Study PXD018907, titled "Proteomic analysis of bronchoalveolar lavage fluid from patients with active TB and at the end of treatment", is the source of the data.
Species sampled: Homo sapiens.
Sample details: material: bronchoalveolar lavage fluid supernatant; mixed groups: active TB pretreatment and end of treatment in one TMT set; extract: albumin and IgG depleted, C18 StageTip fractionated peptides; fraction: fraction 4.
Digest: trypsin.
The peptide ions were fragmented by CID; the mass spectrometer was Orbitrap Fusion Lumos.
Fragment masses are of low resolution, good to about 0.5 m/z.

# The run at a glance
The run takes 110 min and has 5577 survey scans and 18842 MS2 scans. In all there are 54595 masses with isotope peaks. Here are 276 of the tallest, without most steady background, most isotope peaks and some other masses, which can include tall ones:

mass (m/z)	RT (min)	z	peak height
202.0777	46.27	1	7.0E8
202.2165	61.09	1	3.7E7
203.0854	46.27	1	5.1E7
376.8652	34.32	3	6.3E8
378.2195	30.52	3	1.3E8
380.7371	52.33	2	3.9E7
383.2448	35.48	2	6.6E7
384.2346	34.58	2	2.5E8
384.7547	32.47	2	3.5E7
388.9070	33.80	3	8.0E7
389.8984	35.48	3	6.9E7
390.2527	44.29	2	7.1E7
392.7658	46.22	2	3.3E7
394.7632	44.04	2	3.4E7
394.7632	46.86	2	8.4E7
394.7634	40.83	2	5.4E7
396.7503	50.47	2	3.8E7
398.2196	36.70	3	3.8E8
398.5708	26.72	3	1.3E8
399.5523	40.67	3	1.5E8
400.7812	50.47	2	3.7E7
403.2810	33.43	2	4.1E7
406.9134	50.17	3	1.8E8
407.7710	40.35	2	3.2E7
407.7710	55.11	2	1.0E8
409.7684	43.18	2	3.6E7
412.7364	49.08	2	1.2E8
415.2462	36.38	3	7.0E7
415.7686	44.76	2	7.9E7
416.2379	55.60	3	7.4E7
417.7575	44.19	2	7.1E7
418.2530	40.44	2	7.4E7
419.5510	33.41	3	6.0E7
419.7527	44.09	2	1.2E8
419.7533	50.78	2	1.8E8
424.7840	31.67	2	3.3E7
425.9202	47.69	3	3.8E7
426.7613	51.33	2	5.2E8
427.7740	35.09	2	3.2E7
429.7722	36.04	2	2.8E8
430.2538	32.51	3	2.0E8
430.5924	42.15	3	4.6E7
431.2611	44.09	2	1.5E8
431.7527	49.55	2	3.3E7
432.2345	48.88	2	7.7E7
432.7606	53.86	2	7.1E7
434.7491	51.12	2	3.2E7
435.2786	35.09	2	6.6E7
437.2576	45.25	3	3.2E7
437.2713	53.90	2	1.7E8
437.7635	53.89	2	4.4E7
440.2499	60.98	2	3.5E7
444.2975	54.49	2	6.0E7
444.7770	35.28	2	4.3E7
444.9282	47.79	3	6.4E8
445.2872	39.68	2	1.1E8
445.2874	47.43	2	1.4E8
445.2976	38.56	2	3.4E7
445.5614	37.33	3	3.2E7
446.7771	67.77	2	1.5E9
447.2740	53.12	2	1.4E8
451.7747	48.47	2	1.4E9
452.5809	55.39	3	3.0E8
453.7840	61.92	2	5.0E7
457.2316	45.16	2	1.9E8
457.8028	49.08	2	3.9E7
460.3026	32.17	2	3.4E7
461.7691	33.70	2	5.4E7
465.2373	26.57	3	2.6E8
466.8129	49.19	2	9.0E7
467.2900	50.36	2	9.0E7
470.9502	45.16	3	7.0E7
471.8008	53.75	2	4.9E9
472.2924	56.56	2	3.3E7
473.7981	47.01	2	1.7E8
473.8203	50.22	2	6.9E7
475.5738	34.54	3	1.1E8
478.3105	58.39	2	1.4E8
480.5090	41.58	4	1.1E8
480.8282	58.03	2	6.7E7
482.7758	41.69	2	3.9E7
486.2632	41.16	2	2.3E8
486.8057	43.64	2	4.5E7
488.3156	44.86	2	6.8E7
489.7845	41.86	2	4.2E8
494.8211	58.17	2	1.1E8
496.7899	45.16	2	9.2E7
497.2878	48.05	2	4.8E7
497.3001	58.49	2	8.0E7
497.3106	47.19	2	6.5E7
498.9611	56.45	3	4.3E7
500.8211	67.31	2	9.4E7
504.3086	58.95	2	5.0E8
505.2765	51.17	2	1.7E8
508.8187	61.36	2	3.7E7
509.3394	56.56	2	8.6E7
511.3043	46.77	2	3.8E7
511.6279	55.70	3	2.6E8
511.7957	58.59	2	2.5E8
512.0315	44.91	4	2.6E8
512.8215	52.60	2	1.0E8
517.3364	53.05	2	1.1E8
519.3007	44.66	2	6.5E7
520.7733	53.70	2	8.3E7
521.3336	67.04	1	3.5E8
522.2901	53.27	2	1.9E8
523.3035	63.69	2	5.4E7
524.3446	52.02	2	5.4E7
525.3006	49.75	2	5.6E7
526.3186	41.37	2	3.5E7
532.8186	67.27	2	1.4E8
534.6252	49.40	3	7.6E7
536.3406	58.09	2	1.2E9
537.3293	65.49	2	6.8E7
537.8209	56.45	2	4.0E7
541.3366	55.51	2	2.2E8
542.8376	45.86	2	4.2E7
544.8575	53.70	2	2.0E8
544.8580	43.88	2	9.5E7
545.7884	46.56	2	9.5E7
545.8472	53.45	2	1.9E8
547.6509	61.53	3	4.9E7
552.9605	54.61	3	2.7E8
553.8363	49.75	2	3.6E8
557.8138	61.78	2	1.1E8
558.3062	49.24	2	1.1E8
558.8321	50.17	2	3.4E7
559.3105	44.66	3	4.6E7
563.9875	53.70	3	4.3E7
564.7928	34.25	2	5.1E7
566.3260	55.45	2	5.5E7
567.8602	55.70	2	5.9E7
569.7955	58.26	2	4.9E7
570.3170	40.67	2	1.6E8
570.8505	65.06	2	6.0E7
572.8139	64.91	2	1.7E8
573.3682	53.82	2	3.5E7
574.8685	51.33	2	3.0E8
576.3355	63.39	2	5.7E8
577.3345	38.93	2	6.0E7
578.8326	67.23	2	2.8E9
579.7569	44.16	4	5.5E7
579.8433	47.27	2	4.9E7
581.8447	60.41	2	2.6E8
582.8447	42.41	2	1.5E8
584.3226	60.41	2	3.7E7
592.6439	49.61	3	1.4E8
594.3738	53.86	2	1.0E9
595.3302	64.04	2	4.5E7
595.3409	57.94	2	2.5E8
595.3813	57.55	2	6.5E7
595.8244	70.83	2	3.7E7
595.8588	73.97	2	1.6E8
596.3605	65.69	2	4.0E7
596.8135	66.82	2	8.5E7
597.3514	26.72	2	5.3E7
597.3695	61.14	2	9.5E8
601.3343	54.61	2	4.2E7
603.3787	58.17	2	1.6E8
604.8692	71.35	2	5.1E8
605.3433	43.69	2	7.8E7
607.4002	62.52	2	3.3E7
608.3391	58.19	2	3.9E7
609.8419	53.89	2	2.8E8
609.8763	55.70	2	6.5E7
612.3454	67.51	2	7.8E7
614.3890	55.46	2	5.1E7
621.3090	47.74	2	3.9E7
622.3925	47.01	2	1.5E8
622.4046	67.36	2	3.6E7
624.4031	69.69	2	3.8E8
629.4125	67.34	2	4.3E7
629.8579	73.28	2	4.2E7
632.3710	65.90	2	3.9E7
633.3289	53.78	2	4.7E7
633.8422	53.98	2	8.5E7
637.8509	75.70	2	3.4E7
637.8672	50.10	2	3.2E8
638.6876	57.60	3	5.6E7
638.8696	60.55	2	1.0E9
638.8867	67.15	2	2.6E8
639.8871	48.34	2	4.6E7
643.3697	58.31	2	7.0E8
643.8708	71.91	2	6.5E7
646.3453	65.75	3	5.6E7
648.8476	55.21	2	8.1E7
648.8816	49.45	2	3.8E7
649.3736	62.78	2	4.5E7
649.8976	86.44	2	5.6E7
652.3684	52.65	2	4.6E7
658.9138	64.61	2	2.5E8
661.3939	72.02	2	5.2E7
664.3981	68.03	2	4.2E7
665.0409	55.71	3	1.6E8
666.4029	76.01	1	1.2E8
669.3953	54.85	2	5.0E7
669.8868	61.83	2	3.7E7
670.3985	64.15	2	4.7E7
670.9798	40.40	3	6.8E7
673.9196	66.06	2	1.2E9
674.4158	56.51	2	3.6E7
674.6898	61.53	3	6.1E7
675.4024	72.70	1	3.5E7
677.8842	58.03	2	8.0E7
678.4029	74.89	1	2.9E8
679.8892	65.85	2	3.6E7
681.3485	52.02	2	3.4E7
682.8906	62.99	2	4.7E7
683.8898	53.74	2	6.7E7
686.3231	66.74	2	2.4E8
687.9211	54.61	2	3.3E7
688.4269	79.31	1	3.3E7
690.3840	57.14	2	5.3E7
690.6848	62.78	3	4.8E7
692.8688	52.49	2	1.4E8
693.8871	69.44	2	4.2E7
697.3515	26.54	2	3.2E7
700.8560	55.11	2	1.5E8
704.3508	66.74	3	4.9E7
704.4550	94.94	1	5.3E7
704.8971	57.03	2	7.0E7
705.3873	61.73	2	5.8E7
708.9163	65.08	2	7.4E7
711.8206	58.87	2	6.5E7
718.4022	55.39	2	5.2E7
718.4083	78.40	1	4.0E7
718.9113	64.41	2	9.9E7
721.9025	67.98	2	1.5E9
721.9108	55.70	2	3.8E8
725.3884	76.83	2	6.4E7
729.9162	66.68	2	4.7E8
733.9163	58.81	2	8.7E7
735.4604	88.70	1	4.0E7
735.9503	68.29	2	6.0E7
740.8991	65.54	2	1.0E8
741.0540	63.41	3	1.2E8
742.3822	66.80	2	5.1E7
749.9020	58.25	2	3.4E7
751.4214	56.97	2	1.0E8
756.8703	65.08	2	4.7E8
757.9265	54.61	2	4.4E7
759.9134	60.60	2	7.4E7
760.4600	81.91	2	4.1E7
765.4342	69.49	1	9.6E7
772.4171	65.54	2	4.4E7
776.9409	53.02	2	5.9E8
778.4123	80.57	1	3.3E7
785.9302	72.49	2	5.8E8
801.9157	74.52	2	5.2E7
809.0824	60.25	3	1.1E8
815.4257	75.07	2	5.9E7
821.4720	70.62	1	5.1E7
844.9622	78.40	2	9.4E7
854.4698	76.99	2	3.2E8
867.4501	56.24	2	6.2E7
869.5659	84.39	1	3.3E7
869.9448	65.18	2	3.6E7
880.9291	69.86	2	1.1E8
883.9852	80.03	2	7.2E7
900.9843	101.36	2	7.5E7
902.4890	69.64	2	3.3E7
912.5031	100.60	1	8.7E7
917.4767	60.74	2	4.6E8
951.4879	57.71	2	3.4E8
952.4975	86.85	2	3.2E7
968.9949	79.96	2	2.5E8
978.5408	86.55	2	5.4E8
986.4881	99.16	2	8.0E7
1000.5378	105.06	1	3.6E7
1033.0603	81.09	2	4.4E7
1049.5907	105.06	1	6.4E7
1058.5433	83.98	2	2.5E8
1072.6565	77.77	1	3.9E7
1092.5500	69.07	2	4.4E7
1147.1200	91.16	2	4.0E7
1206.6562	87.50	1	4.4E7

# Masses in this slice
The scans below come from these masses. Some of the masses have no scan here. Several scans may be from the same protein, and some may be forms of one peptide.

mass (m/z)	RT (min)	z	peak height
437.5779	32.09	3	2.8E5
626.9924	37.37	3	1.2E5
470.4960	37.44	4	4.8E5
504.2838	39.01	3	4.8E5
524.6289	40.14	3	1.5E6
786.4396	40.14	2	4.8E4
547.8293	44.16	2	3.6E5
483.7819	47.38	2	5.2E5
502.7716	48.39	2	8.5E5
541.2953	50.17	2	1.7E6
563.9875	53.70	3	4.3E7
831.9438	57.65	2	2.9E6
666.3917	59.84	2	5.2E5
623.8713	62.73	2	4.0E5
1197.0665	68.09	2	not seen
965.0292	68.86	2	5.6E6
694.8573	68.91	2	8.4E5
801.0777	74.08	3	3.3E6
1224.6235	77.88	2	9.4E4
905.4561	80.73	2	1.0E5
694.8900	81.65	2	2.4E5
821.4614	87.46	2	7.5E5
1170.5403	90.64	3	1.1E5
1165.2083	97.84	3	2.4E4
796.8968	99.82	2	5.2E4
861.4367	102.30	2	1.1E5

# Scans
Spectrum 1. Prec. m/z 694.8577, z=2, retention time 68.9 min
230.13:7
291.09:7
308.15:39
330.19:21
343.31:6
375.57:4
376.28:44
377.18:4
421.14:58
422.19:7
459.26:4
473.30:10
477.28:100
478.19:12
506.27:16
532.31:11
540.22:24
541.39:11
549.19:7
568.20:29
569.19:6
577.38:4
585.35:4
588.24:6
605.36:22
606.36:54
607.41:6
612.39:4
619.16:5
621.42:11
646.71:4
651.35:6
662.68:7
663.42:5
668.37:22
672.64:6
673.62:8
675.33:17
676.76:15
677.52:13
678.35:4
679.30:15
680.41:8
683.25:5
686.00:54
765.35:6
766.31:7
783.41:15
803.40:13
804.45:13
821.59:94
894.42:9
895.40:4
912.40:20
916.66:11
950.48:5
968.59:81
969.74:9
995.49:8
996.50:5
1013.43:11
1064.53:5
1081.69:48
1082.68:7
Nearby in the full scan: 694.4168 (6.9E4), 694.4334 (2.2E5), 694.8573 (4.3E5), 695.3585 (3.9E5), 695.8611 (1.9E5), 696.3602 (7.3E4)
Fragment annotation: 376.28 y1 +K(tmt), 477.28 y2 +T, 606.36 y3 +E, 821.59 y5 +QS, 968.59 y6 +F, 1081.69 y7 +L, 621.42 y8^2+ +C(cam), 308.15 b2 +FC(cam), 421.14 b3 +L, 568.20 b4 +F, 783.41 b6 +QS, 912.40 b7 +E, 1013.43 b8 +T, 459.26 y2-H2O, 675.33 y4-H2O, 803.40 y5-H2O, 950.48 y6-H2O, 1064.53 y7-NH3, 679.30 b5-NH3, 765.35 b6-H2O, 766.31 b6-NH3, 894.42 b7-H2O, 995.49 b8-H2O, 668.37 a5, 686.00 parent-H2O^2+, 377.18 y1 isotope, 422.19 b3 isotope, 478.19 y2 isotope, 569.19 b4 isotope, 607.41 y3 isotope, 680.41 b5-NH3 isotope, 969.74 y6 isotope, 1082.68 y7 isotope
Possible sequences:
1. FC(cam)LFQSETK(tmt) (0.99)
Protein: Lactotransferrin (LTF, P02788)

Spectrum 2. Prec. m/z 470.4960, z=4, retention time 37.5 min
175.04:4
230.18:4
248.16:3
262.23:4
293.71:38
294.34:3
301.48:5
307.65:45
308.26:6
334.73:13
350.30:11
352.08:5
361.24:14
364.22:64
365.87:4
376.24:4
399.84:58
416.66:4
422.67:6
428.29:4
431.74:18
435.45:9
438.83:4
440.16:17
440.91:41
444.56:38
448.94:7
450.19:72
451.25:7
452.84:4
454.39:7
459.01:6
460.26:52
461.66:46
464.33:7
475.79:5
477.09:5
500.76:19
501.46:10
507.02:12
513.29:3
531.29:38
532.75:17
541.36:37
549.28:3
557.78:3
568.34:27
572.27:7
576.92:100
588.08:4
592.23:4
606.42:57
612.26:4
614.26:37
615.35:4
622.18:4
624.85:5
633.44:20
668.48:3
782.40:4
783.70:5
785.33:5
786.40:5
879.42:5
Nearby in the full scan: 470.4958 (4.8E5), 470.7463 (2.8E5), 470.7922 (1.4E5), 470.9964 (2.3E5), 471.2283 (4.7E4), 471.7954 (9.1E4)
Fragment annotation: 175.04 y1 +R, 262.23 y2 +S, 361.24 y3 +V, 460.26 y4 +V, 531.29 y5 +A, 668.48 y6 +H, 334.73 y6^2+, 782.40 y7 +N, 879.42 y8 +P, 440.16 y8^2+, 475.79 y9^2+ +A, 541.36 y10^2+ +M, 576.92 y11^2+ +A, 633.44 y12^2+ +L, 477.09 b2 +(tmt)-SC(cam), 614.26 b3 +H, 307.65 b3^2+, 364.22 b4^2+ +L, 399.84 b5^2+ +A, 500.76 b7^2+ +MA, 549.28 b8^2+ +P, 606.42 b9^2+ +N, 507.02 b12^3+ +HAV, 513.29 y5-H2O, 532.75 y10-NH3^2+ or y10-H2O^2+, 615.35 b3 isotope
Possible sequences:
1. (tmt)-SC(cam)HLAMAPNHAVVSR (0.99)
Protein: Lactotransferrin (LTF, P02788)

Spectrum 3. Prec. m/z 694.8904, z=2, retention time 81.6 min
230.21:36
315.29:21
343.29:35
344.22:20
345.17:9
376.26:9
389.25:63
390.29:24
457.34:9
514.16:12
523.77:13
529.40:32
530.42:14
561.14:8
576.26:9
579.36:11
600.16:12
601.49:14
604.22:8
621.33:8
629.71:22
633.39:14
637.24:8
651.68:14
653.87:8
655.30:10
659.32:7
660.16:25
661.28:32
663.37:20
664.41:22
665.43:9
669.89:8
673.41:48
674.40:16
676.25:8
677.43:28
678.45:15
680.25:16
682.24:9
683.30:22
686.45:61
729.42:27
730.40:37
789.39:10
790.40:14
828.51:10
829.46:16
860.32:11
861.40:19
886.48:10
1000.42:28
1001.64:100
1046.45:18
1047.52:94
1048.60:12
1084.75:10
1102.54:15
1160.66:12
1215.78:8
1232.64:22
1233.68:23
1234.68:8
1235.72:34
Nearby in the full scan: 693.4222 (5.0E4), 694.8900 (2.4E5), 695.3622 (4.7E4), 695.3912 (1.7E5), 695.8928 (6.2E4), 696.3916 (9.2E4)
Fragment annotation: 389.25 y3 +TIR, 789.39 y7, 860.32 y8 +A, 1046.45 y9 +W, 523.77 y9^2+, 343.29 b1 +(tmt)-I, 529.40 b2 +W, 729.42 b4 +AE, 828.51 b5 +V, 1000.42 b7 +GD, 315.29 a1, 530.42 b2 isotope
Possible sequences:
1. (tmt)-IWAEVGDTIR (0.99)
Protein: Ceruloplasmin (CP, P00450)

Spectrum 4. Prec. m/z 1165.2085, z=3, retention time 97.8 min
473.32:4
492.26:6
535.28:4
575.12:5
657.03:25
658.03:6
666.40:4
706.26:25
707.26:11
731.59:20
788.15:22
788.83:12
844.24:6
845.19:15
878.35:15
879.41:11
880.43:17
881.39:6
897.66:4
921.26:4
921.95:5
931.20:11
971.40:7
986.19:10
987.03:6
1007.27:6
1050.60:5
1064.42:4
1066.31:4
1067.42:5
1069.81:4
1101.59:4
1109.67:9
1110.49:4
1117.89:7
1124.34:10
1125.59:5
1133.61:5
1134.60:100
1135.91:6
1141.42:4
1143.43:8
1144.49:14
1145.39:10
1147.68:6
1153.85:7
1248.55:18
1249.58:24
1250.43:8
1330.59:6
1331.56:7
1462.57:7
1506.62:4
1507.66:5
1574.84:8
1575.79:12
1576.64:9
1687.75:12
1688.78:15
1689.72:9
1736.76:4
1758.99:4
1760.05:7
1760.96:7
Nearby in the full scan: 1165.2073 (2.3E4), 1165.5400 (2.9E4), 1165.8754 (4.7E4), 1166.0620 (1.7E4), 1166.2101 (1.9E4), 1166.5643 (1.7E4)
Fragment annotation: 535.28 y4, 706.26 y6 +GN, 878.35 y8 +GD, 1007.27 y9 +E, 1064.42 y10 +G, 1248.55 y12 +SP, 492.26 b2 +(tmt)-VY, 1330.59 b9, 731.59 b10^2+ +M, 1574.84 b11 +L, 788.15 b11^2+, 1687.75 b12 +L, 1758.99 b13 +A, 1143.43 y11-H2O, 1144.49 y11-NH3, 986.19 b15-H2O^2+, 1050.60 b16-H2O^2+, 707.26 y6 isotope, 1145.39 y11-NH3 isotope, 1688.78 b12 isotope
Possible sequences:
1. (tmt)-VYPGEQYTYMLLATEEQSPGEGDGNC(cam)VTR (0.90)
Protein: Ceruloplasmin (CP, P00450)

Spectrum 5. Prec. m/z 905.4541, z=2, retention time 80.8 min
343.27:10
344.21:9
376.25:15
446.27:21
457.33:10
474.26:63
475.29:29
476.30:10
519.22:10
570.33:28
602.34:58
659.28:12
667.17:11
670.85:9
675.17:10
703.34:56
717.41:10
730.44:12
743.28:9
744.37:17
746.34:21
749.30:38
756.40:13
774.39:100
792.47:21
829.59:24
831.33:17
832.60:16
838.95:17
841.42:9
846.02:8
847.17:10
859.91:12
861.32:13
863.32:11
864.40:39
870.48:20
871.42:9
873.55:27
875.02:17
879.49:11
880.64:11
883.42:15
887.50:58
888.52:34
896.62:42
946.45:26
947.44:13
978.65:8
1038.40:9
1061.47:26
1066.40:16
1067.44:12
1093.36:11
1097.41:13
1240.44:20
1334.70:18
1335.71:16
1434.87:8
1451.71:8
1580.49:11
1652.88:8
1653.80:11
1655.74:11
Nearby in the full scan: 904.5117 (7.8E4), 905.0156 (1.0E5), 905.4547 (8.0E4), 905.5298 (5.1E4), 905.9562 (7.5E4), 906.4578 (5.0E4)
Fragment annotation: 519.22 y4, 749.30 y6 +TE, 864.40 y7 +N(deam), 1093.36 y9 +ND, 1240.44 y10 +F, 457.33 b2 +(tmt)-NL, 570.33 b3 +L, 717.41 b4 +F, 831.33 b5 +N, 946.45 b6 +D, 1061.47 b7 +N(deam), 1451.71 b10 +TEC(cam), 896.62 parent-H2O^2+, 947.44 b6 isotope
Possible sequences:
1. (tmt)-NLLFNDN(deam)TEC(cam)LAR (0.90)
2. (tmt)-NLLFN(deam)DNTEC(cam)LAR (0.10)
Protein: Lactotransferrin (LTF, P02788)

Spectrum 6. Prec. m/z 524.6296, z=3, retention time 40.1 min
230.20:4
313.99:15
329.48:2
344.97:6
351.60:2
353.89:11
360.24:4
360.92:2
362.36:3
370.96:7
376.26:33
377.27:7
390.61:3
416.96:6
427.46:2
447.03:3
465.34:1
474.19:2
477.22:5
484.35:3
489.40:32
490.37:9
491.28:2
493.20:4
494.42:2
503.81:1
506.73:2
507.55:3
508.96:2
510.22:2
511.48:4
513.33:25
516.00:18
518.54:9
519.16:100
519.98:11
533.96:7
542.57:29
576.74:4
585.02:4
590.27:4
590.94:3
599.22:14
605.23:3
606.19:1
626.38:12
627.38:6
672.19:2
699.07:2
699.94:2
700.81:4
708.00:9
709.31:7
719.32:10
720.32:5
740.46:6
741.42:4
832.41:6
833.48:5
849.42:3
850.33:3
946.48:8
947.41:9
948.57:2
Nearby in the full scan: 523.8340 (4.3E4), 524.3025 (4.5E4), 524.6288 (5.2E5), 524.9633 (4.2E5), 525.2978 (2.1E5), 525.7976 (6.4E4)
Fragment annotation: 376.26 y1 +K(tmt), 489.40 y2 +L, 626.38 y3 +H, 313.99 y3^2+, 740.46 y4 +N, 370.96 y4^2+, 427.46 y5^2+ +L, 484.35 y6^2+ +N, 477.22 b2 +(tmt)-SC(cam), 605.23 b3 +Q, 719.32 b4 +N, 832.41 b5 +L, 946.48 b6 +N, 542.57 b7^2+ +H, 599.22 b8^2+ +L, 518.54 parent-H2O^3+, 377.27 y1 isotope, 490.37 y2 isotope, 606.19 b3 isotope, 627.38 y3 isotope, 720.32 b4 isotope, 741.42 y4 isotope
Possible sequences:
1. (tmt)-SC(cam)QNLNHLK(tmt) (0.99)
Protein: Ceruloplasmin (CP, P00450)

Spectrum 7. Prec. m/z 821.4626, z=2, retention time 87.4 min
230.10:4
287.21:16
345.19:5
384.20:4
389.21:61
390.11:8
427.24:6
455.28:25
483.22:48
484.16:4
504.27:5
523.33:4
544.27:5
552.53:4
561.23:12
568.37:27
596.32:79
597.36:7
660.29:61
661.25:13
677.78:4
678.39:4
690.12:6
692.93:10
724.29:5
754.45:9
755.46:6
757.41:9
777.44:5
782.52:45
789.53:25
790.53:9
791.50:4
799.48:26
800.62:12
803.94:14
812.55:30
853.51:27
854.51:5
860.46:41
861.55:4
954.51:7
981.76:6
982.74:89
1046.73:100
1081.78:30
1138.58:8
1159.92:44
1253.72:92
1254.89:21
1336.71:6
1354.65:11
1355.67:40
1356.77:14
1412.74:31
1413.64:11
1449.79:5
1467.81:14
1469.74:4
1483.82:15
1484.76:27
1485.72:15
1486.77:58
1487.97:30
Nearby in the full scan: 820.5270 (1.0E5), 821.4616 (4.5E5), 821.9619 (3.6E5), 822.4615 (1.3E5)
Compared with scan 3, the neutral mass is about 253.14 Da heavier. The peaks in common include scan 3's y3, y7, y8 and y9. Moved by the same mass: that scan's b1 to 596.32 (b4 here), b2 to 782.52 (b5 here), b4 to 982.74 (b7 here), b5 to 1081.78 (b8 here), b7 to 1253.72 (b10 here).
Fragment annotation: 389.21 y3 +TIR, 504.27 y4 +D, 561.23 y5 +G, 660.29 y6 +V, 789.53 y7 +E, 860.46 y8 +A, 1046.73 y9 +W, 1159.92 y10 +I, 1355.67 y12 +PV, 678.39 y12^2+, 287.21 b1 +(tmt)-G, 384.20 b2 +P, 483.22 b3 +V, 596.32 b4 +I, 782.52 b5 +W, 853.51 b6 +A, 982.74 b7 +E, 1081.78 b8 +V, 1138.58 b9 +G, 1253.72 b10 +D, 1354.65 b11 +T, 1467.81 b12 +I, 544.27 y5-NH3, 1336.71 b11-H2O, 1449.79 b12-H2O, 455.28 a3, 568.37 a4, 754.45 a5, 954.51 a7, 812.55 parent-H2O^2+, 390.11 y3 isotope, 484.16 b3 isotope, 597.36 b4 isotope, 661.25 y6 isotope, 790.53 y7 isotope, 854.51 b6 isotope, 861.55 y8 isotope, 1254.89 b10 isotope, 1356.77 y12 isotope
Possible sequences:
1. (tmt)-GPVIWAEVGDTIR (0.99)
Protein: Ceruloplasmin (CP, P00450)

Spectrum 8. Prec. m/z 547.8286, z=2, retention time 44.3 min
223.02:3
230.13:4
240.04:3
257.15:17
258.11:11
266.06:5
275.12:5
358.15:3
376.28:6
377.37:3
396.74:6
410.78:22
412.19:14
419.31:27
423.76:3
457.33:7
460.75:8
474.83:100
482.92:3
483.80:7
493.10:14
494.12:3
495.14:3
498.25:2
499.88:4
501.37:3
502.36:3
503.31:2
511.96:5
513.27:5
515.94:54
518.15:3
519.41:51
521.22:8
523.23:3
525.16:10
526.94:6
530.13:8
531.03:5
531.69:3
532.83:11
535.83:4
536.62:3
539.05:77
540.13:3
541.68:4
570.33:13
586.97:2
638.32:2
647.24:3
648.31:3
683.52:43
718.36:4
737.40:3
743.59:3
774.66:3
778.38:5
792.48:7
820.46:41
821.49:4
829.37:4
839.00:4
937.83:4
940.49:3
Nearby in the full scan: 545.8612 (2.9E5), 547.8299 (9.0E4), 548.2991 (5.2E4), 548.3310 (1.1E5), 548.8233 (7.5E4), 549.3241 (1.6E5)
Fragment annotation: 275.12 y2 +QQ, 412.19 y3 +H, 525.16 y4 +L, 638.32 y5 +L, 737.40 y6 +V, 358.15 b1 +(tmt)-Q, 457.33 b2 +V, 570.33 b3 +L, 683.52 b4 +L, 820.46 b5 +H, 410.78 b5^2+, 474.83 b6^2+ +Q, 257.15 y2-H2O, 792.48 a5, 539.05 parent-H2O^2+, 821.49 b5 isotope
Possible sequences:
1. (tmt)-QVLLHQQ (0.99)
Protein: Lactotransferrin (LTF, P02788)

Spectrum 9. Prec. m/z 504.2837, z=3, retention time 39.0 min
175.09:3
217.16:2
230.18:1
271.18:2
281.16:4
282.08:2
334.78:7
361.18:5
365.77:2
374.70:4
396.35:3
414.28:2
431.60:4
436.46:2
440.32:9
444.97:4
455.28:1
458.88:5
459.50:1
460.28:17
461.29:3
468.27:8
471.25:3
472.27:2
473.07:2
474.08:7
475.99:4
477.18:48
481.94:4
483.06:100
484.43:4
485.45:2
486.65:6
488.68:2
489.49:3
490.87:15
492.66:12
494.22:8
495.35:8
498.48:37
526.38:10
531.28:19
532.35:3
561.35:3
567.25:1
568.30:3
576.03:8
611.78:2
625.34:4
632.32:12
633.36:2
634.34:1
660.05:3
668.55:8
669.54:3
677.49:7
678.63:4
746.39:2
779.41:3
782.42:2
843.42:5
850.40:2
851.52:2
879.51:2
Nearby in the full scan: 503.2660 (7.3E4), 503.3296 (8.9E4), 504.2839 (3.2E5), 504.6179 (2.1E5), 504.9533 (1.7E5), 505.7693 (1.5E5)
Relative to scan 2, the neutral mass is about 368.13 Da lighter. Shared peaks include scan 2's y1, y3, y4, y5, y6^2+, y7, y8 and y8^2+.
Fragment annotation: 175.09 y1 +R, 361.18 y3 +VS, 460.28 y4 +V, 531.28 y5 +A, 334.78 y6^2+ +H, 782.42 y7 +N, 879.51 y8 +P, 440.32 y8^2+, 414.28 b2 +(tmt)-LA, 561.35 b3 +M(ox), 632.32 b4 +A, 843.42 b6 +PN, 490.87 b7^2+ +H, 526.38 b8^2+ +A, 625.34 b10^2+ +VV, 498.48 parent-H2O^3+, 461.29 y4 isotope, 532.35 y5 isotope, 633.36 b4 isotope
Possible sequences:
1. (tmt)-LAM(ox)APNHAVVSR (0.99)
Protein: Lactotransferrin (LTF, P02788)

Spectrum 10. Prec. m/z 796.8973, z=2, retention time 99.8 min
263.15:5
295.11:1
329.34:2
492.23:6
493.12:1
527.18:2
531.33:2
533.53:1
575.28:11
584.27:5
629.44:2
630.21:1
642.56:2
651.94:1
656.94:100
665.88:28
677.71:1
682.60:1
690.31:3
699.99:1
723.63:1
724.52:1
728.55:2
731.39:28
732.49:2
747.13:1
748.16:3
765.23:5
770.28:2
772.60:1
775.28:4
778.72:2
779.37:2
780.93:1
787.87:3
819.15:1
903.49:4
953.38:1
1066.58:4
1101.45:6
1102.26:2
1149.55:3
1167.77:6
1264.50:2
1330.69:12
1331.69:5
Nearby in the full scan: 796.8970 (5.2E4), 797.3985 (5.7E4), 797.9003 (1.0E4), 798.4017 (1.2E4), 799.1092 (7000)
Fragment annotation: 263.15 y2 +ML, 690.31 y5 +YTY, 1101.45 y9, 492.23 b2 +(tmt)-VY, 775.28 b5 +PGE, 903.49 b6 +Q, 1066.58 b7 +Y, 1167.77 b8 +T, 1330.69 b9 +Y, 629.44 b4-NH3, 1149.55 b8-H2O, 787.87 parent-H2O^2+, 493.12 b2 isotope, 1102.26 y9 isotope, 1331.69 b9 isotope
Possible sequences:
1. (tmt)-VYPGEQYTYML (0.99)
Protein: Ceruloplasmin (CP, P00450)

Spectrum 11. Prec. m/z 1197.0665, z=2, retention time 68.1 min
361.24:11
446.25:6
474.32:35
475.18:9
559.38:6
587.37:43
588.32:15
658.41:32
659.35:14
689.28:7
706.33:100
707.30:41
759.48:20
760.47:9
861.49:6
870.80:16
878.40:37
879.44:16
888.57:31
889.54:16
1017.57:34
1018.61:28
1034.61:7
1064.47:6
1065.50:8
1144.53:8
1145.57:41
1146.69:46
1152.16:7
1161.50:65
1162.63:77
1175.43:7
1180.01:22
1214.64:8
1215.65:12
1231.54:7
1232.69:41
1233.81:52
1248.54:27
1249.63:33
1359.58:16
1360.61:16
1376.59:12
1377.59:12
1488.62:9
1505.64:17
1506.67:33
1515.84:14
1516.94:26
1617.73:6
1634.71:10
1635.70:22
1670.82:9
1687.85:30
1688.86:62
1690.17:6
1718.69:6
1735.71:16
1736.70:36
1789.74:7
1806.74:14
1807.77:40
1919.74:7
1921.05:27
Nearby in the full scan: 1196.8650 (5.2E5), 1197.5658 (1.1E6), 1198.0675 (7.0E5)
Compared with scan 4, this peptide measures about 1100.49 Da lighter. Shared peaks include scan 4's y6, y8, y10 and y12. Moved by the same mass: scan 4's b11 to 474.32 (b2 here), b12 to 587.37 (b3 here), b13 to 658.41 (b4 here).
Fragment annotation: 706.33 y6, 878.40 y8 +GD, 1064.47 y10 +GE, 1161.50 y11 +P, 1248.54 y12 +S, 1376.59 y13 +Q, 1505.64 y14 +E, 1634.71 y15 +E, 1735.71 y16 +T, 1806.74 y17 +A, 1919.74 y18 +L, 361.24 b1 +(tmt)-M, 474.32 b2 +L, 587.37 b3 +L, 658.41 b4 +A, 759.48 b5 +T, 888.57 b6 +E, 1017.57 b7 +E, 1145.57 b8 +Q, 1232.69 b9 +S, 1515.84 b12 +PGE, 1687.85 b14 +GD, 689.28 y6-NH3, 861.49 y8-NH3, 1144.53 y11-NH3, 1231.54 y12-NH3, 1359.58 y13-NH3, 1488.62 y14-NH3, 1617.73 y15-NH3, 1718.69 y16-NH3, 1789.74 y17-NH3, 1214.64 b9-H2O, 1215.65 b9-NH3, 1670.82 b14-NH3, 446.25 a2, 559.38 a3, 475.18 b2 isotope, 588.32 b3 isotope, 659.35 b4 isotope, 707.30 y6 isotope, 760.47 b5 isotope, 879.44 y8 isotope, 889.54 b6 isotope, 1360.61 y13-NH3 isotope, 1377.59 y13 isotope
Possible sequences:
1. (tmt)-MLLATEEQSPGEGDGNC(cam)VTR (0.99)
Protein: Ceruloplasmin (CP, P00450)

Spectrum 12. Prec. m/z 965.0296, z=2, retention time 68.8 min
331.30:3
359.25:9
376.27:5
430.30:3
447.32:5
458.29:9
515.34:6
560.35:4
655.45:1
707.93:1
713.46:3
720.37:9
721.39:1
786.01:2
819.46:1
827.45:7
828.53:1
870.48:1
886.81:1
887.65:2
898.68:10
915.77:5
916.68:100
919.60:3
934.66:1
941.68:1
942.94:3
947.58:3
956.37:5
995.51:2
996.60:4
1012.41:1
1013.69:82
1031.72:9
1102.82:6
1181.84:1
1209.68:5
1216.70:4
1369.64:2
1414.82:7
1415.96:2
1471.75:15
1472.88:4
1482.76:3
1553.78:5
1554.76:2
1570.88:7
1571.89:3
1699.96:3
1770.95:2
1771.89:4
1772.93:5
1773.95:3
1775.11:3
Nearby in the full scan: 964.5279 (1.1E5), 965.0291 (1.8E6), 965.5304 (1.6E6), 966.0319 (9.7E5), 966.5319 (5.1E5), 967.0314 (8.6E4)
Fragment annotation: 376.27 y1 +K(tmt), 447.32 y2 +A, 560.35 y3 +L, 720.37 y4 +C(cam), 819.46 y5 +V, 916.68 y6 +P, 1031.72 y7 +D, 1216.70 y9 +NA, 1414.82 y11 +PT, 1471.75 y12 +G, 1570.88 y13 +V, 359.25 b1 +(tmt)-E, 458.29 b2 +V, 515.34 b3 +G, 713.46 b5 +PT, 827.45 b6 +N, 1013.69 b8 +AD, 1209.68 b10 +PV, 1369.64 b11 +C(cam), 1482.76 b12 +L, 1553.78 b13 +A, 995.51 b8-H2O, 996.60 b8-NH3, 331.30 a1, 898.68 b7 or y6-H2O, 721.39 y4 isotope, 828.53 b6 isotope, 1415.96 y11 isotope, 1472.88 y12 isotope, 1554.76 b13 isotope, 1571.89 y13 isotope
Possible sequences:
1. (tmt)-EVGPTNADPVC(cam)LAK(tmt) (0.99)
Protein: Ceruloplasmin (CP, P00450)

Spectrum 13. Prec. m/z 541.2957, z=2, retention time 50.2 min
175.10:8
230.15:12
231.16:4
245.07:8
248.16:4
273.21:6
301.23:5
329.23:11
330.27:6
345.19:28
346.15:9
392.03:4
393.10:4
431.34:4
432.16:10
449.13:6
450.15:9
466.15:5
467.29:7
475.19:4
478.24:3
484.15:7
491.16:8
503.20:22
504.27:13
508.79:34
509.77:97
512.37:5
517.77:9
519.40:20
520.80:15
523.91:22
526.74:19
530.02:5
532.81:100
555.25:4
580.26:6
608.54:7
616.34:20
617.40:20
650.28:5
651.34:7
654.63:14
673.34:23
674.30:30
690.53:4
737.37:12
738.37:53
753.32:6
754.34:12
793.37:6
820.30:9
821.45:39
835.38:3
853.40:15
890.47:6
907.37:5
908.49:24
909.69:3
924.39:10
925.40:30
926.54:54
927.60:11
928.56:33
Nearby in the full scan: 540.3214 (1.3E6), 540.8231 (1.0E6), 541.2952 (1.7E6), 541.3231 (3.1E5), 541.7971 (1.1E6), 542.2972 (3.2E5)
Fragment annotation: 175.10 y1 +R, 466.15 y4 +GFS, 650.28 y6 +AI, 737.37 y7 +S, 345.19 b1 +(tmt)-D, 432.16 b2 +S, 503.20 b3 +A, 616.34 b4 +I, 673.34 b5 +G, 820.30 b6 +F, 907.37 b7 +S, 245.07 y2-NH3, 449.13 y4-NH3, 475.19 a3
Possible sequences:
1. (tmt)-DSAIGFSR (0.99)
Protein: Lactotransferrin (LTF, P02788)

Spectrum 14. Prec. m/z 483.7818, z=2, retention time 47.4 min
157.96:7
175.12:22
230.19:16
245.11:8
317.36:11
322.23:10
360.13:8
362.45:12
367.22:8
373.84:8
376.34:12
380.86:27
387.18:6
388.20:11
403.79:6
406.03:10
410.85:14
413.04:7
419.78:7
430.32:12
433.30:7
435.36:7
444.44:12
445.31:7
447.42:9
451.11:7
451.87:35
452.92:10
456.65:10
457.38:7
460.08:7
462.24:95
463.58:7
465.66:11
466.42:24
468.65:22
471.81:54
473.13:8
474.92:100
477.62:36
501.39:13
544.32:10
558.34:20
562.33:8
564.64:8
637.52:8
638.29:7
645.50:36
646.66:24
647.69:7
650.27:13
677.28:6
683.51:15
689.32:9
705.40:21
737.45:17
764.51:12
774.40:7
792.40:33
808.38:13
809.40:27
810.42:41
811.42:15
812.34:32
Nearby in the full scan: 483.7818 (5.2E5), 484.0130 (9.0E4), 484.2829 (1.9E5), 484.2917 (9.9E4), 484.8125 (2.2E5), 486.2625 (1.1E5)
Against scan 13, this peptide measures about 115.03 Da lighter. Shared peaks include scan 13's y1 and y6. Shifted by that mass: that scan's b3 to 388.20 (b2 here), b4 to 501.39 (b3 here), b5 to 558.34 (b4 here), b6 to 705.40 (b5 here), b7 to 792.40 (b6 here).
Fragment annotation: 175.12 y1 +R, 650.27 y6, 388.20 b2 +(tmt)-SA, 501.39 b3 +I, 558.34 b4 +G, 705.40 b5 +F, 792.40 b6 +S, 245.11 y2-NH3, 562.33 y5-NH3, 774.40 b6-H2O, 474.92 parent-H2O^2+
Possible sequences:
1. (tmt)-SAIGFSR (0.98)
Protein: Lactotransferrin (LTF, P02788)

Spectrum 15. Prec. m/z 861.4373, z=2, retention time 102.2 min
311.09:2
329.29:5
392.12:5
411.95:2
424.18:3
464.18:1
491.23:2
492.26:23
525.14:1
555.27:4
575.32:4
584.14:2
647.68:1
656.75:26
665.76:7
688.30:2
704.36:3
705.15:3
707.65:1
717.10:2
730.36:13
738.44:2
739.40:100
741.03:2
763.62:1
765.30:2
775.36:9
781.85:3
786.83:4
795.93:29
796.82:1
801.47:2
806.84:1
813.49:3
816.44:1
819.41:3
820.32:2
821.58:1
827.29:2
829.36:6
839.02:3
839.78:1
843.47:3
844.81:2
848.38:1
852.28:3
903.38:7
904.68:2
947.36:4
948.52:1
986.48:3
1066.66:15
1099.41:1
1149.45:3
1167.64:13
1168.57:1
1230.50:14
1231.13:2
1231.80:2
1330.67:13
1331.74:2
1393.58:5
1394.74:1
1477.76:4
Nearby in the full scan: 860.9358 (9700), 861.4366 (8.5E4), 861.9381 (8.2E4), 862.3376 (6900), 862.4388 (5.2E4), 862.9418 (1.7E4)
Relative to scan 10, this peptide measures about 129.08 Da heavier. Shared peaks include scan 10's b2, b5, b6, b7, b8 and b9. Shifted by that mass: scan 10's y2 to 392.12 (y3 here), y5 to 819.41 (y6 here), y9 to 1230.50 (y10 here).
Fragment annotation: 392.12 y3 +M(ox)LL, 555.27 y4 +Y, 819.41 y6 +YT, 947.36 y7 +Q, 1230.50 y10 +PGE, 1393.58 y11 +Y, 329.29 b1 +(tmt)-V, 492.26 b2 +Y, 775.36 b5 +PGE, 903.38 b6 +Q, 1066.66 b7 +Y, 1167.64 b8 +T, 1330.67 b9 +Y, 1477.76 b10 +M(ox), 1149.45 b8-H2O, 948.52 y7 isotope, 1168.57 b8 isotope, 1331.74 b9 isotope, 1394.74 y11 isotope
Possible sequences:
1. (tmt)-VYPGEQYTYM(ox)LL (0.99)
Protein: Ceruloplasmin (CP, P00450)

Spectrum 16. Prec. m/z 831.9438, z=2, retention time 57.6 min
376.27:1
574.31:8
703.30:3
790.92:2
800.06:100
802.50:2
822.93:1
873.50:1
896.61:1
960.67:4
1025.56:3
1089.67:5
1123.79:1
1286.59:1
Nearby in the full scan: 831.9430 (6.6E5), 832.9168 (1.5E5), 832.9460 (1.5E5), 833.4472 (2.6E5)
Fragment annotation: 376.27 y1 +K(tmt), 574.31 y3 +PT, 1089.67 b7
Possible sequences:
1. (tmt)-M(ox)YYSAVEPTK(tmt) (0.99)
Protein: Ceruloplasmin (CP, P00450)

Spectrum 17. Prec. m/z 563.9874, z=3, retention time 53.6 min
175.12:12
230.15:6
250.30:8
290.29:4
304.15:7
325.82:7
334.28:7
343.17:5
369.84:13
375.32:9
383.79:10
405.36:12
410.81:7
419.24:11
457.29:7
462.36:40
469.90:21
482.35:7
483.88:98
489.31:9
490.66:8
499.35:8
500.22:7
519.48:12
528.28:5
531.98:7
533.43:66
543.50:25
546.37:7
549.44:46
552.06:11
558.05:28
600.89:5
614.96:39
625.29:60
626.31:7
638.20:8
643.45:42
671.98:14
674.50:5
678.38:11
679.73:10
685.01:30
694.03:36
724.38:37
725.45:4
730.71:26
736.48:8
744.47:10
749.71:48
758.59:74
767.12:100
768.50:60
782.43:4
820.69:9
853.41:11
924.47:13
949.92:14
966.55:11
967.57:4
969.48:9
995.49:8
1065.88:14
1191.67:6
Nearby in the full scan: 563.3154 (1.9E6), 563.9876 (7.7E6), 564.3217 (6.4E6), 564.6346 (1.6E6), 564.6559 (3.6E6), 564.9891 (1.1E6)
Fragment annotation: 175.12 y1 +R, 304.15 y2 +E, 405.36 y3 +T, 462.36 y4 +G, 625.29 y5 +Y, 724.38 y6 +V, 853.41 y7 +E, 924.47 y8 +A, 995.49 y9 +A, 1191.67 y11 +PV, 674.50 y12^2+ +R, 343.17 b1 +(tmt)-L, 499.35 b2 +R, 250.30 b2^2+, 383.79 b5^2+ +PVA, 419.24 b6^2+ +A, 966.55 b7 +E, 483.88 b7^2+, 533.43 b8^2+ +V, 614.96 b9^2+ +Y, 643.45 b10^2+ +G, 694.03 b11^2+ +T, 758.59 b12^2+ +E, 489.31 y9-H2O^2+, 482.35 b2-NH3, 678.38 b4-NH3, 685.01 b11-H2O^2+, 558.05 parent-H2O^3+, 626.31 y5 isotope, 725.45 y6 isotope, 967.57 b7 isotope
Possible sequences:
1. (tmt)-LRPVAAEVYGTER (0.99)
Protein: Lactotransferrin (LTF, P02788)

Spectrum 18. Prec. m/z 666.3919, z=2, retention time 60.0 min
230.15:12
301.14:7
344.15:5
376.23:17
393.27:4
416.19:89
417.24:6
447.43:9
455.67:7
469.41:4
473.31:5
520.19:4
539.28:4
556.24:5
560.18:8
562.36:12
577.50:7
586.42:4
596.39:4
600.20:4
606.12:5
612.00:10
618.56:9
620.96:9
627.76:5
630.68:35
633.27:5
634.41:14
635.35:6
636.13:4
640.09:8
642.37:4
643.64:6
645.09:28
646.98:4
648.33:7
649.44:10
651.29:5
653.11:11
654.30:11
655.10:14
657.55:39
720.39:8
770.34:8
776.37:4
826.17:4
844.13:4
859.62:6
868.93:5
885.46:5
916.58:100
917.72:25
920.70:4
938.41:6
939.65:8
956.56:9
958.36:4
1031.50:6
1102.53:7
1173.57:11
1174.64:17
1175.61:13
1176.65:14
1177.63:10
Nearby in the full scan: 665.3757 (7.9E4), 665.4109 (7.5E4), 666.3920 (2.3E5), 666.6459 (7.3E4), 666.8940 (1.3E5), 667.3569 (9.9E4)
Relative to scan 12, this peptide measures about 597.28 Da lighter. Shared peaks include that scan's y1, y2, y3, y4, y6 and y7. Moved by the same mass: scan 12's b8 to 416.19 (b2 here), b12 to 885.46 (b6 here), b13 to 956.56 (b7 here).
Fragment annotation: 376.23 y1 +K(tmt), 447.43 y2 +A, 560.18 y3 +L, 720.39 y4 +C(cam), 916.58 y6 +PV, 1031.50 y7 +D, 301.14 b1 +(tmt)-A, 416.19 b2 +D, 885.46 b6, 956.56 b7 +A, 938.41 b7-H2O, 657.55 parent-H2O^2+, 417.24 b2 isotope, 917.72 y6 isotope
Possible sequences:
1. (tmt)-ADPVC(cam)LAK(tmt) (0.99)
Protein: Ceruloplasmin (CP, P00450)

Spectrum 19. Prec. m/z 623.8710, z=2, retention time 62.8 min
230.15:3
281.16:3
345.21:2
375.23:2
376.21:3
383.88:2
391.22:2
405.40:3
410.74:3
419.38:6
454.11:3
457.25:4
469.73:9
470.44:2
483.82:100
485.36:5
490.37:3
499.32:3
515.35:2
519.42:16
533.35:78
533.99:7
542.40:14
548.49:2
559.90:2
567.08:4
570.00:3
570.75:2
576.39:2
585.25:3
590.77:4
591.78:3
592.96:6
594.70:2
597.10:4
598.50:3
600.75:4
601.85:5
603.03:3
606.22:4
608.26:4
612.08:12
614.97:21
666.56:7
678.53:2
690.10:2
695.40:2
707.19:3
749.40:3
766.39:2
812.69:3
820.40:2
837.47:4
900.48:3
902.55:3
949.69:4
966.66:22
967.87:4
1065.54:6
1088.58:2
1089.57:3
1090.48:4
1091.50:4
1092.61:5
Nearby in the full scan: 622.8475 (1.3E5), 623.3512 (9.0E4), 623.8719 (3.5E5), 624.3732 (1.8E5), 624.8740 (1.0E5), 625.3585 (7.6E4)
Relative to scan 17, this peptide measures about 443.21 Da lighter. Shared peaks include that scan's b2, b7, b7^2+ and b8^2+. Shifted by that mass: scan 17's y6 to 281.16 (y2 here).
Fragment annotation: 281.16 y2 +VY, 499.32 b2 +(tmt)-LR, 695.40 b4 +PV, 766.39 b5 +A, 837.47 b6 +A, 966.66 b7 +E, 483.82 b7^2+, 1065.54 b8 +V, 533.35 b8^2+, 678.53 b4-NH3, 749.40 b5-NH3, 820.40 b6-NH3, 614.97 parent-H2O^2+
Possible sequences:
1. (tmt)-LRPVAAEVY (0.99)
Protein: Lactotransferrin (LTF, P02788)

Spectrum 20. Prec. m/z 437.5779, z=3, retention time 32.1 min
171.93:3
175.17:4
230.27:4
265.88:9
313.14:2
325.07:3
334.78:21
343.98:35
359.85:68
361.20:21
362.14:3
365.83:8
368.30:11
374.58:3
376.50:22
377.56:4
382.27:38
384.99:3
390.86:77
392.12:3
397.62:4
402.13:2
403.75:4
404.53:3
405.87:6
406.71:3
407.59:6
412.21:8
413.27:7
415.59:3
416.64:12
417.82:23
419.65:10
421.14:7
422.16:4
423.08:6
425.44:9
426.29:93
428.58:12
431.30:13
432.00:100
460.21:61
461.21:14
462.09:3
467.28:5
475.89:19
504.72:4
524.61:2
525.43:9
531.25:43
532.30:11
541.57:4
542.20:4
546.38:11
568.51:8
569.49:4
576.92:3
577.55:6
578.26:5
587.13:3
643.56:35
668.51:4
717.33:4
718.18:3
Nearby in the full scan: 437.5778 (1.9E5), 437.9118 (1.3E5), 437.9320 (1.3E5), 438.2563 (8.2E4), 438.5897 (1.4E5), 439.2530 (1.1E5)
Compared with scan 2, the neutral mass is about 568.24 Da lighter. Shared peaks include that scan's y1, y4, y5 and y6^2+.
Fragment annotation: 175.17 y1 +R, 460.21 y4 +VVS, 531.25 y5 +A, 334.78 y6^2+ +H, 390.86 b5^2+, 426.29 b6^2+ +A, 525.43 b8^2+ +VV, 431.30 y8-H2O^2+, 361.20 y3 or b1, 475.89 y9^2+ or b7^2+, 461.21 y4 isotope, 532.30 y5 isotope
Possible sequences:
1. (tmt)-MAPNHAVVSR (0.99)
Protein: Lactotransferrin (LTF, P02788)

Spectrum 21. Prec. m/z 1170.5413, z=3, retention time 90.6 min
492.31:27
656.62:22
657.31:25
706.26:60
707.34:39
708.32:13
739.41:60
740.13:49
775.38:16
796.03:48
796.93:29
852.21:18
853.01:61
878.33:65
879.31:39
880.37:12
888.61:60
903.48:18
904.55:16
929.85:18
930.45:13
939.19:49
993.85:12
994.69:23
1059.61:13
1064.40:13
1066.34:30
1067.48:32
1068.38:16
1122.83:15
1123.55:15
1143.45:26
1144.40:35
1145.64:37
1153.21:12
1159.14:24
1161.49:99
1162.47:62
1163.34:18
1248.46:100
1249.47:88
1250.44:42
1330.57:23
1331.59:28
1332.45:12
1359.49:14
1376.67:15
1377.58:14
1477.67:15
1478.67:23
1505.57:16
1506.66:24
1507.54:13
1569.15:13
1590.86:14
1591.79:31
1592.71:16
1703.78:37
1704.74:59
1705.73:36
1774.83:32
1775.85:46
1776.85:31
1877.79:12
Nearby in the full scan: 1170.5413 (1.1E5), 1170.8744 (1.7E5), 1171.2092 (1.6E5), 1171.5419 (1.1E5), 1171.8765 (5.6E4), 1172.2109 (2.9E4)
Relative to scan 4, the neutral mass is about 16.00 Da heavier. The peaks in common include that scan's b2, b9, y6, y8, y10 and y12. Shifted by that mass, divided by the ion's charge: scan 4's b10^2+ to 739.41, b11^2+ to 796.03, b12 to 1703.78, b13 to 1774.83.
Fragment annotation: 706.26 y6, 878.33 y8 +GD, 1064.40 y10 +GE, 1161.49 y11 +P, 1248.46 y12 +S, 1376.67 y13 +Q, 1505.57 y14 +E, 492.31 b2 +(tmt)-VY, 775.38 b5 +PGE, 903.48 b6 +Q, 1066.34 b7 +Y, 1330.57 b9 +TY, 1477.67 b10 +M(ox), 739.41 b10^2+, 796.03 b11^2+ +L, 1703.78 b12 +L, 1774.83 b13 +A, 1067.48 b16^2+ +TEE, 1143.45 y11-H2O, 1144.40 y11-NH3, 993.85 b15-H2O^2+, 1590.86 b11 or y28^2+, 879.31 y8 isotope, 1162.47 y11 isotope, 1249.47 y12 isotope, 1377.58 y13 isotope
Possible sequences:
1. (tmt)-VYPGEQYTYM(ox)LLATEEQSPGEGDGNC(cam)VTR (0.99)
Protein: Ceruloplasmin (CP, P00450)

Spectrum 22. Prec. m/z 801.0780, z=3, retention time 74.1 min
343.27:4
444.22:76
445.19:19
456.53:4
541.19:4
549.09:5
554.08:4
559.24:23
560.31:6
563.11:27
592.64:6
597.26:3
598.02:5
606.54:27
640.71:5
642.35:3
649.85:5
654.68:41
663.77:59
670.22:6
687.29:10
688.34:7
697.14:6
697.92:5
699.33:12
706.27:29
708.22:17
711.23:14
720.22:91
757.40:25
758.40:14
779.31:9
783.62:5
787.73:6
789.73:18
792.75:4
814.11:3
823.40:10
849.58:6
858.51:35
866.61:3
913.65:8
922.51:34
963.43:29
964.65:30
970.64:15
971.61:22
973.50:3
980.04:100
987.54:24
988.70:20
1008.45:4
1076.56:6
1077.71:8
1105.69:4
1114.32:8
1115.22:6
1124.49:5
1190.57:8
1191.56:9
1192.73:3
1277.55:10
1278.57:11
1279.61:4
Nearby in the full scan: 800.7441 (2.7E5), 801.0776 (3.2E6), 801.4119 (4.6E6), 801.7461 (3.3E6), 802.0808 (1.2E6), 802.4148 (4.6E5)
Fragment annotation: 444.22 y4, 559.24 y5 +N(deam), 687.29 y6 +Q, 963.43 y8 +YL, 1076.56 y9 +I, 1190.57 y10 +N, 1277.55 y11 +S, 708.22 y12^2+ +H, 973.50 y17^2+, 343.27 b1 +(tmt)-L, 642.35 b4 +ISV, 757.40 b5 +D, 858.51 b6 +T, 987.54 b7 +E, 1124.49 b8 +H, 563.11 b8^2+, 606.54 b9^2+ +S, 663.77 b10^2+ +N, 720.22 b11^2+ +I, 1114.32 b18^2+, 541.19 y5-H2O, 670.22 y6-NH3, 964.65 y17-H2O^2+, 597.26 b9-H2O^2+, 970.64 b15-H2O^2+, 654.68 b10-H2O^2+ or b10-NH3^2+, 699.33 y12-NH3^2+ or y12-H2O^2+, 445.19 y4 isotope, 560.31 y5 isotope, 758.40 b5 isotope
Possible sequences:
1. (tmt)-LISVDTEHSNIYLQN(deam)GPDR (0.98)
Protein: Ceruloplasmin (CP, P00450)

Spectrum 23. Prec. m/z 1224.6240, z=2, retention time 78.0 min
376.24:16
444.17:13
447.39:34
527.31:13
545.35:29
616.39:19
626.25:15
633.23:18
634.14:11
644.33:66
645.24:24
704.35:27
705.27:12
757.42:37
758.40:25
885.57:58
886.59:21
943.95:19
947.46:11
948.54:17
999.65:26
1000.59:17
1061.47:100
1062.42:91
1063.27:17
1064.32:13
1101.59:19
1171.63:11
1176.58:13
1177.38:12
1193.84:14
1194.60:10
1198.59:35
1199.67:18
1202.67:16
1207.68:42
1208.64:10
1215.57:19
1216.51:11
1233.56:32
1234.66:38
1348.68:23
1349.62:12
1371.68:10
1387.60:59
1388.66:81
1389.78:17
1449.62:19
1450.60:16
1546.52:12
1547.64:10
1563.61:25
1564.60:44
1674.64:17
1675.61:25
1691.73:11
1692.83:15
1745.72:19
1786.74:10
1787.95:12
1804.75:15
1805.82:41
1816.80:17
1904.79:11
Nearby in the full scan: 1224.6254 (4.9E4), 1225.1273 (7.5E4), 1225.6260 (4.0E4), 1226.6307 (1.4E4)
Fragment annotation: 376.24 y1 +K(tmt), 447.39 y2 +A, 633.23 y3 +W, 704.35 y4 +A, 947.46 y6 +NE, 1061.47 y7 +N, 1176.58 y8 +N(deam), 1233.56 y9 +G, 1348.68 y10 +D, 1449.62 y11 +T, 1563.61 y12 +N, 1691.73 y13 +Q, 1804.75 y14 +L, 444.17 b2 +(tmt)-DV, 545.35 b3 +T, 644.33 b4 +V, 757.42 b5 +L, 885.57 b6 +Q, 999.65 b7 +N, 1387.60 b11, 527.31 b3-H2O, 626.25 b4-H2O, 1198.59 b9-NH3, 616.39 a4, 645.24 b4 isotope, 705.27 y4 isotope, 886.59 b6 isotope, 1000.59 b7 isotope, 1199.67 b9-NH3 isotope, 1349.62 y10 isotope, 1450.60 y11 isotope
Possible sequences:
1. (tmt)-DVTVLQNTDGN(deam)NNEAWAK(tmt) (0.95)
Protein: Lactotransferrin (LTF, P02788)

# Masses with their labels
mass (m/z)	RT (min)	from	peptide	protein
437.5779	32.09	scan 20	(tmt)-MAPNHAVVSR	LTF
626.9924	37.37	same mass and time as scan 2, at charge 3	(tmt)-SC(cam)HLAMAPNHAVVSR	LTF
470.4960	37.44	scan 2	(tmt)-SC(cam)HLAMAPNHAVVSR	LTF
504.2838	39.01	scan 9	(tmt)-LAM(ox)APNHAVVSR	LTF
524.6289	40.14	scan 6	(tmt)-SC(cam)QNLNHLK(tmt)	CP
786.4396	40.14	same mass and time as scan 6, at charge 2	(tmt)-SC(cam)QNLNHLK(tmt)	CP
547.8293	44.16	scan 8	(tmt)-QVLLHQQ	LTF
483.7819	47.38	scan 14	(tmt)-SAIGFSR	LTF
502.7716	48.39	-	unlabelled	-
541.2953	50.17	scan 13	(tmt)-DSAIGFSR	LTF
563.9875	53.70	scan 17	(tmt)-LRPVAAEVYGTER	LTF
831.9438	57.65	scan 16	(tmt)-M(ox)YYSAVEPTK(tmt)	CP
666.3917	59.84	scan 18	(tmt)-ADPVC(cam)LAK(tmt)	CP
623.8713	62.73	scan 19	(tmt)-LRPVAAEVY	LTF
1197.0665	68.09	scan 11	(tmt)-MLLATEEQSPGEGDGNC(cam)VTR	CP
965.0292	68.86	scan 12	(tmt)-EVGPTNADPVC(cam)LAK(tmt)	CP
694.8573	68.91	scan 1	FC(cam)LFQSETK(tmt)	LTF
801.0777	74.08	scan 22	(tmt)-LISVDTEHSNIYLQN(deam)GPDR	CP
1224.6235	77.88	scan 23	(tmt)-DVTVLQNTDGN(deam)NNEAWAK(tmt)	LTF
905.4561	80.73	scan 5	(tmt)-NLLFNDN(deam)TEC(cam)LAR (site uncertain)	LTF
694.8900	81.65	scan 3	(tmt)-IWAEVGDTIR	CP
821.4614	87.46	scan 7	(tmt)-GPVIWAEVGDTIR	CP
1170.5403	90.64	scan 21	(tmt)-VYPGEQYTYM(ox)LLATEEQSPGEGDGNC(cam)VTR	CP
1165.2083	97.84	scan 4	(tmt)-VYPGEQYTYMLLATEEQSPGEGDGNC(cam)VTR	CP
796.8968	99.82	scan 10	(tmt)-VYPGEQYTYML	CP
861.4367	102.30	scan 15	(tmt)-VYPGEQYTYM(ox)LL	CP

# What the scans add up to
- Scans 1, 2, 5, 8, 9, 13, 14, 17, 19, 20 and 23: 11 peptides of Lactotransferrin (LTF, P02788). These scans cover residues 93-105, 321-328, 566-583, 607-621, 630-636 and 650-671 of its 710 residues.
- Scans 3, 4, 6, 7, 10, 11, 12, 15, 16, 18, 21 and 22: 11 peptides of Ceruloplasmin (CP, P00450). These scans cover residues 44-62, 149-177, 337-345, 450-462 and 524-547 of its 1065 residues.